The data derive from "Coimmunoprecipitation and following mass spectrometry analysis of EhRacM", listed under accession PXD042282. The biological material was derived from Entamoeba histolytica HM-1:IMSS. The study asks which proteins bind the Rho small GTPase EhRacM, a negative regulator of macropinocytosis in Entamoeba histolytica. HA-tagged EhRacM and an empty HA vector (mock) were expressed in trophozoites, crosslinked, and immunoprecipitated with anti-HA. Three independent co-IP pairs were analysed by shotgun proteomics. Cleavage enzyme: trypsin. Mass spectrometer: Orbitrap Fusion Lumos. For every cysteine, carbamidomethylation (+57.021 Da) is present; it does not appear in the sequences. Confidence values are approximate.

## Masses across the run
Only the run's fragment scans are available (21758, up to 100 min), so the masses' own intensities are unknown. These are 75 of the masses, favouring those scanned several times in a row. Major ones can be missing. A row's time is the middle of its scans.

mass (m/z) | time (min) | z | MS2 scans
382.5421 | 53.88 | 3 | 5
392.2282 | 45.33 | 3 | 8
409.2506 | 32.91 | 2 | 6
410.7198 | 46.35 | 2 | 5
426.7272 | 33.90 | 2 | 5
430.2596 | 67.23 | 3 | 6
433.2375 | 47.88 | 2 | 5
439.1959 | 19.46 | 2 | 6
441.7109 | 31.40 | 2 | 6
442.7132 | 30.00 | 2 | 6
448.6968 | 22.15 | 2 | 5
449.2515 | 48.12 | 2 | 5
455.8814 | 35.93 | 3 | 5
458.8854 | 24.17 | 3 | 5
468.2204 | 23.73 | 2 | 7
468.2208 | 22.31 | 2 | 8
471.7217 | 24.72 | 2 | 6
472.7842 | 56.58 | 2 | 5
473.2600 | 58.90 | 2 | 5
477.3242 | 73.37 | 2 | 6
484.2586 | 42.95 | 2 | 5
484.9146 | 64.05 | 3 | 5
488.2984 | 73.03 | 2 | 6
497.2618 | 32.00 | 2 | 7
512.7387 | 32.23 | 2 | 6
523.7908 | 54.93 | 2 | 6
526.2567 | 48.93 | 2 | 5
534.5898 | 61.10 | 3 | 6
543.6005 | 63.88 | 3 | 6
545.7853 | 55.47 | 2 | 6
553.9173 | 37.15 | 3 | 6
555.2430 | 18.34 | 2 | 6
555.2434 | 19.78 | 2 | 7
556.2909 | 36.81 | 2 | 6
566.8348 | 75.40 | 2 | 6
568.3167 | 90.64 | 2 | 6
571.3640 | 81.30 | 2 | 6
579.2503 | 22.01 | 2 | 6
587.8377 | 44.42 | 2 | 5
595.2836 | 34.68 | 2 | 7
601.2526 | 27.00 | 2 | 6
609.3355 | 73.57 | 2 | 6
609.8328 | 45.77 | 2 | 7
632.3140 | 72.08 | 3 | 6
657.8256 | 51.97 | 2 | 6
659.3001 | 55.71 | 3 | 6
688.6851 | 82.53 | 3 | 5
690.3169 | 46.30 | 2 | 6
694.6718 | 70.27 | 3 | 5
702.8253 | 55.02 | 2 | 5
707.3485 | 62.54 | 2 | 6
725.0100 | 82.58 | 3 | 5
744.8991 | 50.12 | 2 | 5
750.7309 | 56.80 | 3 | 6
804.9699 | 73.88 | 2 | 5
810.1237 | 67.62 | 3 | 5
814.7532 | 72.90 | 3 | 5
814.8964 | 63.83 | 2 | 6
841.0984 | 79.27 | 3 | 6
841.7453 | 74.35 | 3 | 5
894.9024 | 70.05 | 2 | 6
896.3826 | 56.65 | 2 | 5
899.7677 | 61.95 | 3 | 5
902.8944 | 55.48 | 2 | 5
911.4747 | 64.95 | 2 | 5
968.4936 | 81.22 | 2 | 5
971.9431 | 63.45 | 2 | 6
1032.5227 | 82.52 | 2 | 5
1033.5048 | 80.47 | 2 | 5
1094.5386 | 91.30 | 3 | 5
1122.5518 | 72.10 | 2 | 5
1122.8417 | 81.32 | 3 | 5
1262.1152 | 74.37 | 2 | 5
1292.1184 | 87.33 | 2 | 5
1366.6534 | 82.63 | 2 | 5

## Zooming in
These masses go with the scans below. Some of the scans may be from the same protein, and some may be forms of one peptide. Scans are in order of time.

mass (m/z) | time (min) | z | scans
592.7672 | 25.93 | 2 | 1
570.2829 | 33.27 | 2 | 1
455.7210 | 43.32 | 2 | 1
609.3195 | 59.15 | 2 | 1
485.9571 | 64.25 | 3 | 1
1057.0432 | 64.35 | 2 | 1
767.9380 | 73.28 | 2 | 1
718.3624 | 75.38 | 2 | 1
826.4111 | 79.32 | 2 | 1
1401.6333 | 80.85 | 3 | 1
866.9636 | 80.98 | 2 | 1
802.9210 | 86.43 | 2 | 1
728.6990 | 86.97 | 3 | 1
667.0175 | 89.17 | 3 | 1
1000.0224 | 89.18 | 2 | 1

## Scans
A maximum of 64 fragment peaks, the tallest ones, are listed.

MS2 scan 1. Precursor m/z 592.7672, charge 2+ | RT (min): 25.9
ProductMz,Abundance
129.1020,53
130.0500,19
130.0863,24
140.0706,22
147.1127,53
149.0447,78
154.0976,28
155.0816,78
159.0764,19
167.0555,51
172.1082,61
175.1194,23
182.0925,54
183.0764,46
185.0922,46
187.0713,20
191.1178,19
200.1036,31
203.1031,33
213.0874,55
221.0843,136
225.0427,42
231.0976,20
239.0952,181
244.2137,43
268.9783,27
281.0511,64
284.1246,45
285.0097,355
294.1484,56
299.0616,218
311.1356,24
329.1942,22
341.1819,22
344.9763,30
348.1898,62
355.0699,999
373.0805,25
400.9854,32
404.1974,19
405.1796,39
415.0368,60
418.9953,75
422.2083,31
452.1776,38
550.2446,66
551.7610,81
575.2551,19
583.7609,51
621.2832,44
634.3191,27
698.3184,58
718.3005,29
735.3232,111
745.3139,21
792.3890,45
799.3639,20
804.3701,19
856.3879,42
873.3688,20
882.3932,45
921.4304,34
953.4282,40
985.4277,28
ID: QAEGTFEQM[Oxidation]K
Probability: 99%
Alternative assignments: none in contention
What each peak is: y_1-H2O (129.1020), y_1-NH3 (130.0863), y_1 (147.1127), a_2 (172.1082), b_2-H2O (182.0925), b_2-NH3 (183.0764), b_2 (200.1036), y_2 (294.1484), b_3-H2O (311.1356), y_3-H2O (404.1974), y_3-NH3 (405.1796), y_3 (422.2083), precursor-H2O++ (583.7609), y_5-CH4SO (634.3191), y_5 (698.3184), b_7-H2O (745.3139), y_7-CH4SO (792.3890), y_6 (799.3639), y_7 (856.3879), b_8-H2O (873.3688), y_8-CH4SO (921.4304), y_8 (985.4277)

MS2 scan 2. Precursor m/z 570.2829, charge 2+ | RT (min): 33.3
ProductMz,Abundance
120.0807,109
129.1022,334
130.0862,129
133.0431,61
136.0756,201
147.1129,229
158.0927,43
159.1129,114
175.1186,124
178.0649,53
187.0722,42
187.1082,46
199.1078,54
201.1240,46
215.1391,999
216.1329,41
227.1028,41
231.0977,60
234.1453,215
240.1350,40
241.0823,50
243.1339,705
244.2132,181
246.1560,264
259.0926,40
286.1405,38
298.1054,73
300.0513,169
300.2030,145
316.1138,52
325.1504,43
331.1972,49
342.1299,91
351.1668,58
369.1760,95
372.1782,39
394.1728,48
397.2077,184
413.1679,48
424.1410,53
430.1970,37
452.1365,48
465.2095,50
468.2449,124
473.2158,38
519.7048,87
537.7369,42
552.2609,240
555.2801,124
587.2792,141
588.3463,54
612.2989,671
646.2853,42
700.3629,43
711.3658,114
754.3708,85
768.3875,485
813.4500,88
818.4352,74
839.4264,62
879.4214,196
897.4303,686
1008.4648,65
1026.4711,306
ID: IEEGVGSAYSK
Probability: 99%
Alternative assignments: none in contention
What each peak is: y_1-H2O (129.1022), y_1-NH3 (130.0862), imm Y (136.0756), y_1 (147.1129), internal EG (187.0722), a_2 (215.1391), y_2-H2O (216.1329), internal EE-CO (231.0977), y_2 (234.1453), internal EE-H2O (241.0823), b_2 (243.1339), internal EE (259.0926), internal EGV (286.1405), internal EEG-H2O (298.1054), internal EEG (316.1138), b_3 (372.1782), y_3 (397.2077), y_4 (468.2449), y_5 (555.2801), y_6 (612.2989), y_7 (711.3658), y_8 (768.3875), y_9-H2O (879.4214), y_9 (897.4303), y_10-H2O (1008.4648), y_10 (1026.4711)

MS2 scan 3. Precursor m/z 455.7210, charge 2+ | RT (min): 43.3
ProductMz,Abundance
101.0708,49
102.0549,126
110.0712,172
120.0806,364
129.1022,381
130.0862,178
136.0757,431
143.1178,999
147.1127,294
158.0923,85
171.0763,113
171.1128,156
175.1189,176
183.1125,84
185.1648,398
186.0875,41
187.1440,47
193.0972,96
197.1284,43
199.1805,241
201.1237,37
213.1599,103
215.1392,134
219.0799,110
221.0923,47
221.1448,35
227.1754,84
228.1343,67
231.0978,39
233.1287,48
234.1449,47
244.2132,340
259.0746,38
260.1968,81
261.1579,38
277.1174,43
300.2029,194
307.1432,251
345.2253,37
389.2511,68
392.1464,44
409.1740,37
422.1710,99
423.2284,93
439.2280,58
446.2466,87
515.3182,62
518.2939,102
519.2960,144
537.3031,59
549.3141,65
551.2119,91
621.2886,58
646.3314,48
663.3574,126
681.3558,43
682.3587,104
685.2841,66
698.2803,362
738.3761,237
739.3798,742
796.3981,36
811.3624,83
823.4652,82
ID: VLFEDCK
Probability: 99%
Alternative assignments: none in contention
What each peak is: imm E (102.0549), imm F (120.0806), y_1-H2O (129.1022), y_1-NH3 (130.0862), y_1 (147.1127), a_2 (185.1648), b_2 (213.1599), y_2 (307.1432), internal FED (392.1464), y_3 (422.1710), y_4 (551.2119), y_5 (698.2803), y_6 (811.3624)

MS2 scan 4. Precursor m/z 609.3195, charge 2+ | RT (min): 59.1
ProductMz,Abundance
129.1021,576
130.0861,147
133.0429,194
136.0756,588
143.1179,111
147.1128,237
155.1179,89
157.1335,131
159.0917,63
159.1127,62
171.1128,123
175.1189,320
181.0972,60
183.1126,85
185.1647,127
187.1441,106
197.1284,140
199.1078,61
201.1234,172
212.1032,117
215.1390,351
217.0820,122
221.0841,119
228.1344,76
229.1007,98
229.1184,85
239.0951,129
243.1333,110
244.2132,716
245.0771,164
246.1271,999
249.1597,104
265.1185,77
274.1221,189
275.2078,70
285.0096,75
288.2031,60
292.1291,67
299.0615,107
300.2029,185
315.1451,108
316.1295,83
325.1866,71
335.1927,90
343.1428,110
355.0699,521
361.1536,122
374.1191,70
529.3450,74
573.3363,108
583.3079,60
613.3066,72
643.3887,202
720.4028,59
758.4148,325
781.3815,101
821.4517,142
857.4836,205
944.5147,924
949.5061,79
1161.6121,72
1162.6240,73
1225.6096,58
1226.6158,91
ID: CLSVDNIQLR
Probability: 99%
Alternative assignments: none in contention
What each peak is: a_1 (133.0429), y_1 (175.1189), a_2 (246.1271), b_2 (274.1221), y_2 (288.2031), b_3-H2O (343.1428), b_3 (361.1536), y_4 (529.3450), y_5 (643.3887), y_6 (758.4148), y_7 (857.4836), y_8 (944.5147)

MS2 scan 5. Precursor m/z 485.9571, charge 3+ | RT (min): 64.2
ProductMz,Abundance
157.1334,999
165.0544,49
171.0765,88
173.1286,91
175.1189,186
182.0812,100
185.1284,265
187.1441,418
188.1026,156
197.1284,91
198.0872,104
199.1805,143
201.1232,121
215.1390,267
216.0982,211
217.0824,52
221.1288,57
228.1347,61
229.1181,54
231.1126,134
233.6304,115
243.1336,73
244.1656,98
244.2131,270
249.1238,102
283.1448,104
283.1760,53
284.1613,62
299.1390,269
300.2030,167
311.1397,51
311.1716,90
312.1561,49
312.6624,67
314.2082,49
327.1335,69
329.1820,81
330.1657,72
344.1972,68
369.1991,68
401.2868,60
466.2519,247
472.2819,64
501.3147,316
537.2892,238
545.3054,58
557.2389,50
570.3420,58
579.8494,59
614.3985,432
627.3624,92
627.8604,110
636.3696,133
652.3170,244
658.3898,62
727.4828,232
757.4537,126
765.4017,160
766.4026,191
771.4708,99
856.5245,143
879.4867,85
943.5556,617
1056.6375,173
ID: ALNTLSEILTRPK
Probability: 99%
Alternative assignments: none in contention
What each peak is: a_2 (157.1334), b_2 (185.1284), y_2 (244.1656), internal LNT-H2O (311.1716), internal LSE-H2O (312.1561), internal LNT (329.1820), internal LSE (330.1657), y_8++ (472.2819), y_4 (501.3147), y_10-H2O++ (570.3420), y_5 (614.3985), y_11-H2O++ (627.3624), y_11-NH3++ (627.8604), y_11++ (636.3696), y_6 (727.4828), y_7 (856.5245), y_8 (943.5556), y_9 (1056.6375)
Likely co-fragmented peptide: YYFTIIDAPGHR (3+, m/z 484.91): y_1 (175.1189), b_2 (327.1335), y_3 (369.1991), y_4 (466.2519), y_5 (537.2892), y_6 (652.3170), y_7 (765.4017)

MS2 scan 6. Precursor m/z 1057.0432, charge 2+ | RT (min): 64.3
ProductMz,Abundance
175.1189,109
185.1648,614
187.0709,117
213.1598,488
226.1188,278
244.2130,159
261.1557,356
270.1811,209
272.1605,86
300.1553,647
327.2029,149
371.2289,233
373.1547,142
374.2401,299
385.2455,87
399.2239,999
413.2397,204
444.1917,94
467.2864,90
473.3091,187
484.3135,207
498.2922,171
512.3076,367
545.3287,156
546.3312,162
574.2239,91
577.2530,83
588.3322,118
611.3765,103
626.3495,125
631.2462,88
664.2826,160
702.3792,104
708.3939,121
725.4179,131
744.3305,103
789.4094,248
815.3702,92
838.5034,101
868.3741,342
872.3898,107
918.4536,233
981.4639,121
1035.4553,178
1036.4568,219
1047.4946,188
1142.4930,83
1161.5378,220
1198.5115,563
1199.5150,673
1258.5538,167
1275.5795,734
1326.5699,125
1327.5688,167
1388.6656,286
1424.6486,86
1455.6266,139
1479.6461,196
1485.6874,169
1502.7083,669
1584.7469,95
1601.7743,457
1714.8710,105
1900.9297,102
ID: VIGEIVNINNEESNDVLNK
Probability: 99%
Alternative assignments: none in contention
What each peak is: a_2 (185.1648), internal GE (187.0709), b_2 (213.1598), y_2 (261.1557), b_3 (270.1811), internal IGE (300.1553), internal IVN (327.2029), a_4 (371.2289), y_3 (374.2401), b_4 (399.2239), internal IGEI (413.2397), y_4 (473.3091), a_5 (484.3135), b_5 (512.3076), y_5 (588.3322), b_6 (611.3765), y_6 (702.3792), b_7-NH3 (708.3939), b_7 (725.4179), y_7 (789.4094), b_8 (838.5034), y_8 (918.4536), y_9 (1047.4946), y_10 (1161.5378), y_11-NH3 (1258.5538), y_11 (1275.5795), y_12 (1388.6656), y_13-NH3 (1485.6874), y_13 (1502.7083), y_14-NH3 (1584.7469), y_14 (1601.7743), y_15 (1714.8710), y_17 (1900.9297)

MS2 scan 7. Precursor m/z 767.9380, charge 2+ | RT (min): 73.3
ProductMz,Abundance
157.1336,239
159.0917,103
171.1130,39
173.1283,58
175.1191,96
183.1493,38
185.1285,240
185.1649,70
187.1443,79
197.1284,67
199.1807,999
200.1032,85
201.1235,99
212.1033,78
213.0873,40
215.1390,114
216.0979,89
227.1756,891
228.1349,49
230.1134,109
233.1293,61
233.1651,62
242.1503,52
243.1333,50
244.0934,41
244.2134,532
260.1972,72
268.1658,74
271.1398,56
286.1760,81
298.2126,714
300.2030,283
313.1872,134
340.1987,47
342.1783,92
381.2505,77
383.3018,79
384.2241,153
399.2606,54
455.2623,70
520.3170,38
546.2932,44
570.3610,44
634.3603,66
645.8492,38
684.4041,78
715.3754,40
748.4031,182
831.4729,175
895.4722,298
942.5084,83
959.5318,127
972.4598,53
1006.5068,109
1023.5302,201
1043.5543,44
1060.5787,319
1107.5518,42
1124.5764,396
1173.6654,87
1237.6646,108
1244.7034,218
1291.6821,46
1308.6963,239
ID: LIALTQFNNM[Oxidation]LIK
Probability: 99%
Alternative assignments: none in contention
What each peak is: internal IA-CO (157.1336), internal IA (185.1285), internal LT-CO (187.1443), internal LT-H2O (197.1284), a_2 (199.1807), internal TQ-H2O (212.1033), internal LT (215.1390), b_2 (227.1756), internal TQ (230.1134), y_2 (260.1972), internal ALT-H2O (268.1658), internal ALT (286.1760), b_3 (298.2126), internal IALT (399.2606), y_4 (520.3170), y_5-CH4SO (570.3610), y_5 (634.3603), y_11-H2O++ (645.8492), y_6-CH4SO (684.4041), y_6 (748.4031), y_7-CH4SO (831.4729), y_7 (895.4722), y_8-CH4SO (959.5318), y_8-NH3 (1006.5068), y_8 (1023.5302), y_9-CH4SO (1060.5787), y_9-NH3 (1107.5518), y_9 (1124.5764), y_10-CH4SO (1173.6654), y_10 (1237.6646), y_11-CH4SO (1244.7034), y_11-NH3 (1291.6821), y_11 (1308.6963)

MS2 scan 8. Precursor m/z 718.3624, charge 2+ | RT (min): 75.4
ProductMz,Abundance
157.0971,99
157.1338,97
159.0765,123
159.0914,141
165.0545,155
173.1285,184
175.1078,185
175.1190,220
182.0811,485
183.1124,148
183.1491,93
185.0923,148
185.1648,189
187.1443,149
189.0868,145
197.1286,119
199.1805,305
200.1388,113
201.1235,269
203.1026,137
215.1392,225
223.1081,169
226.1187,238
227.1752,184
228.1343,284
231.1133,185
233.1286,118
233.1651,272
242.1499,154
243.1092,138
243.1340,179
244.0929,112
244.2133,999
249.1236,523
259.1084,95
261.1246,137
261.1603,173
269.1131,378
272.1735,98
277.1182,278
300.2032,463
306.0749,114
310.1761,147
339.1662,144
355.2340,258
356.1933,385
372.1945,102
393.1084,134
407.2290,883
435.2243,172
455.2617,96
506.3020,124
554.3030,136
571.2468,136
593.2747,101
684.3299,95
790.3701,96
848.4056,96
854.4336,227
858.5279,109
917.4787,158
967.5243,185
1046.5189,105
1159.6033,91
ID: EFLETYFVPYK
Probability: 99%
Alternative assignments: none in contention
What each peak is: a_2 (249.1236), b_2-H2O (259.1084), b_2 (277.1182), y_2 (310.1761), b_3-H2O (372.1945), y_3 (407.2290), y_4 (506.3020), y_7 (917.4787), y_8 (1046.5189), y_9 (1159.6033)

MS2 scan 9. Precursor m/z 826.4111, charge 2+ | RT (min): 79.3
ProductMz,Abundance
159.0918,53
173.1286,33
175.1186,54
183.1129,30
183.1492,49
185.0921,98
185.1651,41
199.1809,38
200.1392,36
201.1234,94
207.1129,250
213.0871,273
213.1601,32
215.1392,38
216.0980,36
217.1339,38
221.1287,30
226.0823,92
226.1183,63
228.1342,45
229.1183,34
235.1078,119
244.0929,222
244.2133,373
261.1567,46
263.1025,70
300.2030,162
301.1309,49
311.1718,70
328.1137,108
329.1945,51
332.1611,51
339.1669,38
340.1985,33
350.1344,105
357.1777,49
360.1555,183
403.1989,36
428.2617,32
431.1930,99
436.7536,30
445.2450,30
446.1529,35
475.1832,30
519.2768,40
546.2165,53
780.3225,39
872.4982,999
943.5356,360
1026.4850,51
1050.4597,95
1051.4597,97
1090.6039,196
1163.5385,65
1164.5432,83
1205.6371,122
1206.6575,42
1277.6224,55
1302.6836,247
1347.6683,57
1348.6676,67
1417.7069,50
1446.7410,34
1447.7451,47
ID: SFDPDFAPSFIVGPR
Probability: 99%
Alternative assignments: none in contention
What each peak is: y_1 (175.1186), internal PS (185.0921), internal IV-CO (185.1651), a_2 (207.1129), internal DP (213.0871), internal IV (213.1601), b_2 (235.1078), internal FD (263.1025), internal DPD (328.1137), y_3 (329.1945), internal PSF (332.1611), b_3 (350.1344), internal FDP (360.1555), internal FAPS (403.1989), y_4 (428.2617), internal PDFA (431.1930), y_8++ (436.7536), internal PSFI (445.2450), internal FDPD (475.1832), b_7 (780.3225), y_8 (872.4982), y_9 (943.5356), y_10 (1090.6039), y_11 (1205.6371), y_12 (1302.6836), y_13 (1417.7069)
Likely co-fragmented peptide: ENIIDQSDIVAIIGETEDDKEK (3+, m/z 825.41): b_2 (244.0929), b_3 (357.1777), y_4 (519.2768), y_9 (1050.4597), y_10 (1163.5385), y_12 (1347.6683), y_13 (1446.7410)

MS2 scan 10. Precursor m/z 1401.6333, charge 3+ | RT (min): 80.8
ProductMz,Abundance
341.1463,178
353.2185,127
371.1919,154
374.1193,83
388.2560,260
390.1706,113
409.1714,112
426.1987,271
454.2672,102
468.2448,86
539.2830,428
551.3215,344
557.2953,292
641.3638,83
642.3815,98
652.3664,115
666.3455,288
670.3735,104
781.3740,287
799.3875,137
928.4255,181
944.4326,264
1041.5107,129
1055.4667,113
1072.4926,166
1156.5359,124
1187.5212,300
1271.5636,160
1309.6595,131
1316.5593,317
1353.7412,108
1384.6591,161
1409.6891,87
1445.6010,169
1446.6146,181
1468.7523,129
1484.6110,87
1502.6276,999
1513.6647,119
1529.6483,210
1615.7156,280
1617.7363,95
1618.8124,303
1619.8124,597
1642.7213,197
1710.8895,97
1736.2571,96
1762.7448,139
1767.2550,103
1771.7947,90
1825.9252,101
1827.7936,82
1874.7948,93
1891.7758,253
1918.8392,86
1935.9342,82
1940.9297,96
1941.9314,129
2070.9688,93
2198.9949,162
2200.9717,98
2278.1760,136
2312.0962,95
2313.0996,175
ID: GEALSVLPIDKTEDELDDEEIEM[Oxidation]LGEEDQYDDYLQK
Probability: 99%
Alternative assignments: none in contention
What each peak is: b_4 (371.1919), internal EDE (374.1193), y_3 (388.2560), internal IEM[Oxidation] (390.1706), internal PIDK (454.2672), b_6-H2O (539.2830), y_4 (551.3215), b_6 (557.2953), a_7 (642.3815), b_7-H2O (652.3664), y_5 (666.3455), b_7 (670.3735), y_6 (781.3740), b_15++ (799.3875), y_7 (944.4326), y_8-NH3 (1055.4667), y_8 (1072.4926), b_21++ (1156.5359), y_9 (1187.5212), y_10 (1316.5593), b_13 (1353.7412), y_11 (1445.6010), y_11 isotope (1446.6146), b_14 (1468.7523), y_12-H2O (1484.6110), y_12 (1502.6276), y_13 (1615.7156), b_16 (1710.8895), y_14 (1762.7448), y_29++ (1767.2550), b_17 (1825.9252), y_15-CH4SO (1827.7936), y_15 (1891.7758), b_18 (1940.9297), b_18 isotope (1941.9314), b_20 (2198.9949), b_21 (2312.0962), b_21 isotope (2313.0996)

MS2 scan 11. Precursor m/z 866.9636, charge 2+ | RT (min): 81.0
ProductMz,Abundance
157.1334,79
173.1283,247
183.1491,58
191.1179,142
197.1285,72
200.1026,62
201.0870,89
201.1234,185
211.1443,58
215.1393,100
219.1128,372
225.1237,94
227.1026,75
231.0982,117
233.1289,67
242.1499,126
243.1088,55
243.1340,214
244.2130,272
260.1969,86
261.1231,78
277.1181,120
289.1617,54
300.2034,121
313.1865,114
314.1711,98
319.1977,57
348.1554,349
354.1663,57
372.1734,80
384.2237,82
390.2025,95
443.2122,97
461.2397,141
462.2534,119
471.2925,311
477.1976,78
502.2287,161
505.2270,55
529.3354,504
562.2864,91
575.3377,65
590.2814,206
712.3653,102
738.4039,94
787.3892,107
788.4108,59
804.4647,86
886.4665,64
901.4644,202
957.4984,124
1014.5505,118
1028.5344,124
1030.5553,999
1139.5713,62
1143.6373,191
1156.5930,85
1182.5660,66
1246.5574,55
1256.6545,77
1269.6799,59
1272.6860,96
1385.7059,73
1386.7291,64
ID: FAELEIPEFQPLTAK
Probability: 99%
Alternative assignments: none in contention
What each peak is: a_2 (191.1179), y_2-NH3 (201.1234), b_2 (219.1128), internal AEL (314.1711), y_3 (319.1977), b_3 (348.1554), internal AELE (443.2122), b_4 (461.2397), internal PEFQ (502.2287), y_5 (529.3354), a_5 (562.2864), b_5 (590.2814), internal PEFQPL (712.3653), y_7 (804.4647), y_9 (1030.5553), y_10 (1143.6373), y_11 (1272.6860)

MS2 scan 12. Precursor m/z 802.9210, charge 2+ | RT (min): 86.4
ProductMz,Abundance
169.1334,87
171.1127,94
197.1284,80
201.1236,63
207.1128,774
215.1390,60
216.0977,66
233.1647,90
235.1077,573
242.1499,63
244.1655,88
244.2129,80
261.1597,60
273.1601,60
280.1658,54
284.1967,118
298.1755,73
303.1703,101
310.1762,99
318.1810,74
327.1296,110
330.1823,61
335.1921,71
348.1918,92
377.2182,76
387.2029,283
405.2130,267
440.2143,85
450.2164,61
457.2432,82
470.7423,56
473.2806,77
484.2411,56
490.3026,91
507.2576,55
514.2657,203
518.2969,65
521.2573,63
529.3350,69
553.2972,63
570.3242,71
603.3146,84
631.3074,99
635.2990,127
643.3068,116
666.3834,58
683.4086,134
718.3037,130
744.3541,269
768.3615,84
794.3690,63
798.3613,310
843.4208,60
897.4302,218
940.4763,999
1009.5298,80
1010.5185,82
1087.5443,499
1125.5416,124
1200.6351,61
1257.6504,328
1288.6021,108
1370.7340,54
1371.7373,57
ID: SFIGLFPVTEGFYK
Probability: 99%
Alternative assignments: none in contention
What each peak is: internal PV-CO (169.1334), internal IG (171.1127), internal PV (197.1284), internal VT (201.1236), a_2 (207.1128), internal FI-CO (233.1647), b_2 (235.1077), internal FI (261.1597), internal PVT-H2O (280.1658), internal IGL (284.1967), internal PVT (298.1755), y_2 (310.1762), internal FIG (318.1810), b_3-H2O (330.1823), b_3 (348.1918), a_4 (377.2182), b_4-H2O (387.2029), b_4 (405.2130), y_3-NH3 (440.2143), y_3 (457.2432), y_8++ (470.7423), internal PVTEG (484.2411), a_5 (490.3026), y_4 (514.2657), b_5 (518.2969), internal PVTEGF (631.3074), y_5 (643.3068), y_6 (744.3541), y_7 (843.4208), y_8 (940.4763), y_9 (1087.5443), y_10 (1200.6351), y_11 (1257.6504), y_12 (1370.7340), y_12 isotope (1371.7373)

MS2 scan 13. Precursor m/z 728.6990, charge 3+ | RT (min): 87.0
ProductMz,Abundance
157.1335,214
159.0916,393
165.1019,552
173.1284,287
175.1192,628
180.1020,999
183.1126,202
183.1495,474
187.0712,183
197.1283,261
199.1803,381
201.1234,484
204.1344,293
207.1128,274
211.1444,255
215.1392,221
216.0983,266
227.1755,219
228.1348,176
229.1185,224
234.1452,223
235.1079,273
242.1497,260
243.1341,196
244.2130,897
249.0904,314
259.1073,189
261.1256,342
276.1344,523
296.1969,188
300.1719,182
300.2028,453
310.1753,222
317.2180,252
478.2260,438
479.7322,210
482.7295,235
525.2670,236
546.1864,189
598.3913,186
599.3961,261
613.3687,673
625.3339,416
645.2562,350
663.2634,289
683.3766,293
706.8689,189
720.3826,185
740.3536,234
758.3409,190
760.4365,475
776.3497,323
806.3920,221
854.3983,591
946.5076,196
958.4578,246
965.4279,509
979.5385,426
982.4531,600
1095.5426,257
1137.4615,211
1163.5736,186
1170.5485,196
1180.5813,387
ID: ESAM[Oxidation]EVLLSLIQNNTSQYK
Probability: 90%
Alternative assignments: none in contention
What each peak is: y_2 (310.1753), y_8-H2O++ (482.7295), y_4 (525.2670), b_5-H2O (546.1864), b_6-H2O (645.2562), b_6 (663.2634), y_6 (740.3536), b_7-H2O (758.3409), b_7 (776.3497), y_7 (854.3983), b_9-H2O (958.4578), y_8-NH3 (965.4279), y_8 (982.4531), y_9 (1095.5426)

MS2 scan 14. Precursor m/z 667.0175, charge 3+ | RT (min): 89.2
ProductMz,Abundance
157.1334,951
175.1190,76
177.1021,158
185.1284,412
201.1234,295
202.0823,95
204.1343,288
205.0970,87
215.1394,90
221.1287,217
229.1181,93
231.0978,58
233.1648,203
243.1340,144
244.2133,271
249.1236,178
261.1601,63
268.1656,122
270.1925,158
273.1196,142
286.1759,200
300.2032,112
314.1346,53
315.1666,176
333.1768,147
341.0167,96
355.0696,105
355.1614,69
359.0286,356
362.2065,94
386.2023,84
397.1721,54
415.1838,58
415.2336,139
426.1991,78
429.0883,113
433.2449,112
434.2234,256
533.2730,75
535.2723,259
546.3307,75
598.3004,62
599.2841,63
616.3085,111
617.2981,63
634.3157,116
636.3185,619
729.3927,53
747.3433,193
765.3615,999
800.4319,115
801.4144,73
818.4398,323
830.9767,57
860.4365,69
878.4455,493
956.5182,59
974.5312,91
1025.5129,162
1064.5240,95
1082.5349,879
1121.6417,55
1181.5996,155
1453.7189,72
ID: AITFLSNAVGFIETTTEGK
Probability: 99%
Alternative assignments: none in contention
What each peak is: a_2 (157.1334), internal GF-CO (177.1021), b_2 (185.1284), internal LS (201.1234), internal SN (202.0823), y_2 (204.1343), internal GF (205.0970), internal IT (215.1394), internal TF-CO (221.1287), internal ET (231.0978), internal FL-CO (233.1648), internal IE (243.1340), internal TF (249.1236), internal FL (261.1601), b_3-H2O (268.1656), internal SNA (273.1196), b_3 (286.1759), y_3-H2O (315.1666), y_3 (333.1768), internal ITF (362.2065), internal LSNA (386.2023), b_4-H2O (415.2336), b_4 (433.2449), y_4 (434.2234), y_5 (535.2723), b_5 (546.3307), y_6 (636.3185), b_7-H2O (729.3927), y_7 (765.3615), b_8-H2O (800.4319), b_8-NH3 (801.4144), b_8 (818.4398), y_8-H2O (860.4365), y_8 (878.4455), b_10-H2O (956.5182), b_10 (974.5312), y_9 (1025.5129), y_10-H2O (1064.5240), y_10 (1082.5349), y_11 (1181.5996), y_14 (1453.7189)

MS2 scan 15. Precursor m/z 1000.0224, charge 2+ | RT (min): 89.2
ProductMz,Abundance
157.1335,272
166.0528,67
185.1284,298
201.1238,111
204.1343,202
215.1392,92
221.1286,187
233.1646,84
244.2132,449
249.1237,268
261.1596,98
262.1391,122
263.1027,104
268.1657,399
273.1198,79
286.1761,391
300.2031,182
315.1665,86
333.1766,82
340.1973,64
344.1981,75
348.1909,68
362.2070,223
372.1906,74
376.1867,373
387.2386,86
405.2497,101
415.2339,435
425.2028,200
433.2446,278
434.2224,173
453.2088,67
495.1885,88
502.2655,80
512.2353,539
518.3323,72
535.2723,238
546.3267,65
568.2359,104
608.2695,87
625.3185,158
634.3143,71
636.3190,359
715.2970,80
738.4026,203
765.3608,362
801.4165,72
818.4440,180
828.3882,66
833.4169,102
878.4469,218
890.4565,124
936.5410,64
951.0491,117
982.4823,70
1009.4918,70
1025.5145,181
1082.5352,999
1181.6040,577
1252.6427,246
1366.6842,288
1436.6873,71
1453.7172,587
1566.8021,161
The same neutral mass as scan 14, in a different charge state and at about the same time. Shared peaks include scan 14's y_5, y_6, y_7, y_8, y_9, y_10, y_11 and y_14.
ID: AITFLSNAVGFIETTTEGK
Probability: 99%
Alternative assignments: none in contention
What each peak is: a_2 (157.1335), b_2 (185.1284), internal LS (201.1238), y_2 (204.1343), internal IT (215.1392), internal TF-CO (221.1286), internal FL-CO (233.1646), internal TF (249.1237), internal FL (261.1596), b_3-H2O (268.1657), internal SNA (273.1198), b_3 (286.1761), y_3-H2O (315.1665), y_3 (333.1766), internal ITF-H2O (344.1981), internal FLS (348.1909), internal ITF (362.2070), internal SNAV (372.1906), a_4 (405.2497), b_4-H2O (415.2339), b_4 (433.2446), y_4 (434.2224), a_5 (518.3323), y_5 (535.2723), b_5 (546.3267), y_6 (636.3190), y_7 (765.3608), b_8-NH3 (801.4165), b_8 (818.4440), y_8 (878.4469), y_9 (1025.5145), y_10 (1082.5352), y_11 (1181.6040), y_12 (1252.6427), y_13 (1366.6842), y_14-NH3 (1436.6873), y_14 (1453.7172), y_15 (1566.8021)

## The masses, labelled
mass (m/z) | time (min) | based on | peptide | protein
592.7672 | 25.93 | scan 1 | QAEGTFEQM[Oxidation]K | HEAT repeat domain containing protein (C4M0B4)
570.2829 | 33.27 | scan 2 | IEEGVGSAYSK | Autophagy protein apg7, putative (C4M0D6)
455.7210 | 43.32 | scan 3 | VLFEDCK | HEAT repeat domain containing protein (C4M0B4)
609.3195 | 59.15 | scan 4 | CLSVDNIQLR | HEAT repeat domain containing protein (C4M0B4)
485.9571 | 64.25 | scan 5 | ALNTLSEILTRPK | HEAT repeat domain containing protein (C4M0B4)
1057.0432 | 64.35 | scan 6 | VIGEIVNINNEESNDVLNK | Autophagy protein apg7, putative (C4M0D6)
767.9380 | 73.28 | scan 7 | LIALTQFNNM[Oxidation]LIK | HEAT repeat domain containing protein (C4M0B4)
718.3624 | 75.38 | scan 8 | EFLETYFVPYK | Uncharacterized protein (C4M755)
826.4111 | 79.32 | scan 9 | SFDPDFAPSFIVGPR | Uncharacterized protein (C4M755)
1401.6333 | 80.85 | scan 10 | GEALSVLPIDKTEDELDDEEIEM[Oxidation]LGEEDQYDDYLQK | HEAT repeat domain containing protein (C4M0B4)
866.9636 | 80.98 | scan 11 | FAELEIPEFQPLTAK | HEAT repeat domain containing protein (C4M0B4)
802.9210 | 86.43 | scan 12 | SFIGLFPVTEGFYK | HEAT repeat domain containing protein (C4M0B4)
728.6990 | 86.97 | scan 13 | ESAM[Oxidation]EVLLSLIQNNTSQYK | HEAT repeat domain containing protein (C4M0B4)
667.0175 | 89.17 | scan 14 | AITFLSNAVGFIETTTEGK | HEAT repeat domain containing protein (C4M0B4)
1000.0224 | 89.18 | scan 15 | AITFLSNAVGFIETTTEGK | HEAT repeat domain containing protein (C4M0B4)

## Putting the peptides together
- Scans 1, 3, 4, 5, 7, 10, 11, 12, 13, 14 and 15: 10 peptides of HEAT repeat domain containing protein (EHI_064450, C4M0B4). These scans cover residues 21-30, 56-68, 87-93, 174-183, 186-204, 272-290, 774-809, 899-926 and 960-973 of its 1062 residues.
- Scans 2 and 6: 2 peptides of Autophagy protein apg7, putative (EHI_064700, C4M0D6). These scans cover residues 133-151 and 518-528 of its 581 residues.
- Scans 8 and 9: 2 peptides of Uncharacterized protein (EHI_083110, C4M755). These scans cover residues 53-67 and 417-427 of its 526 residues.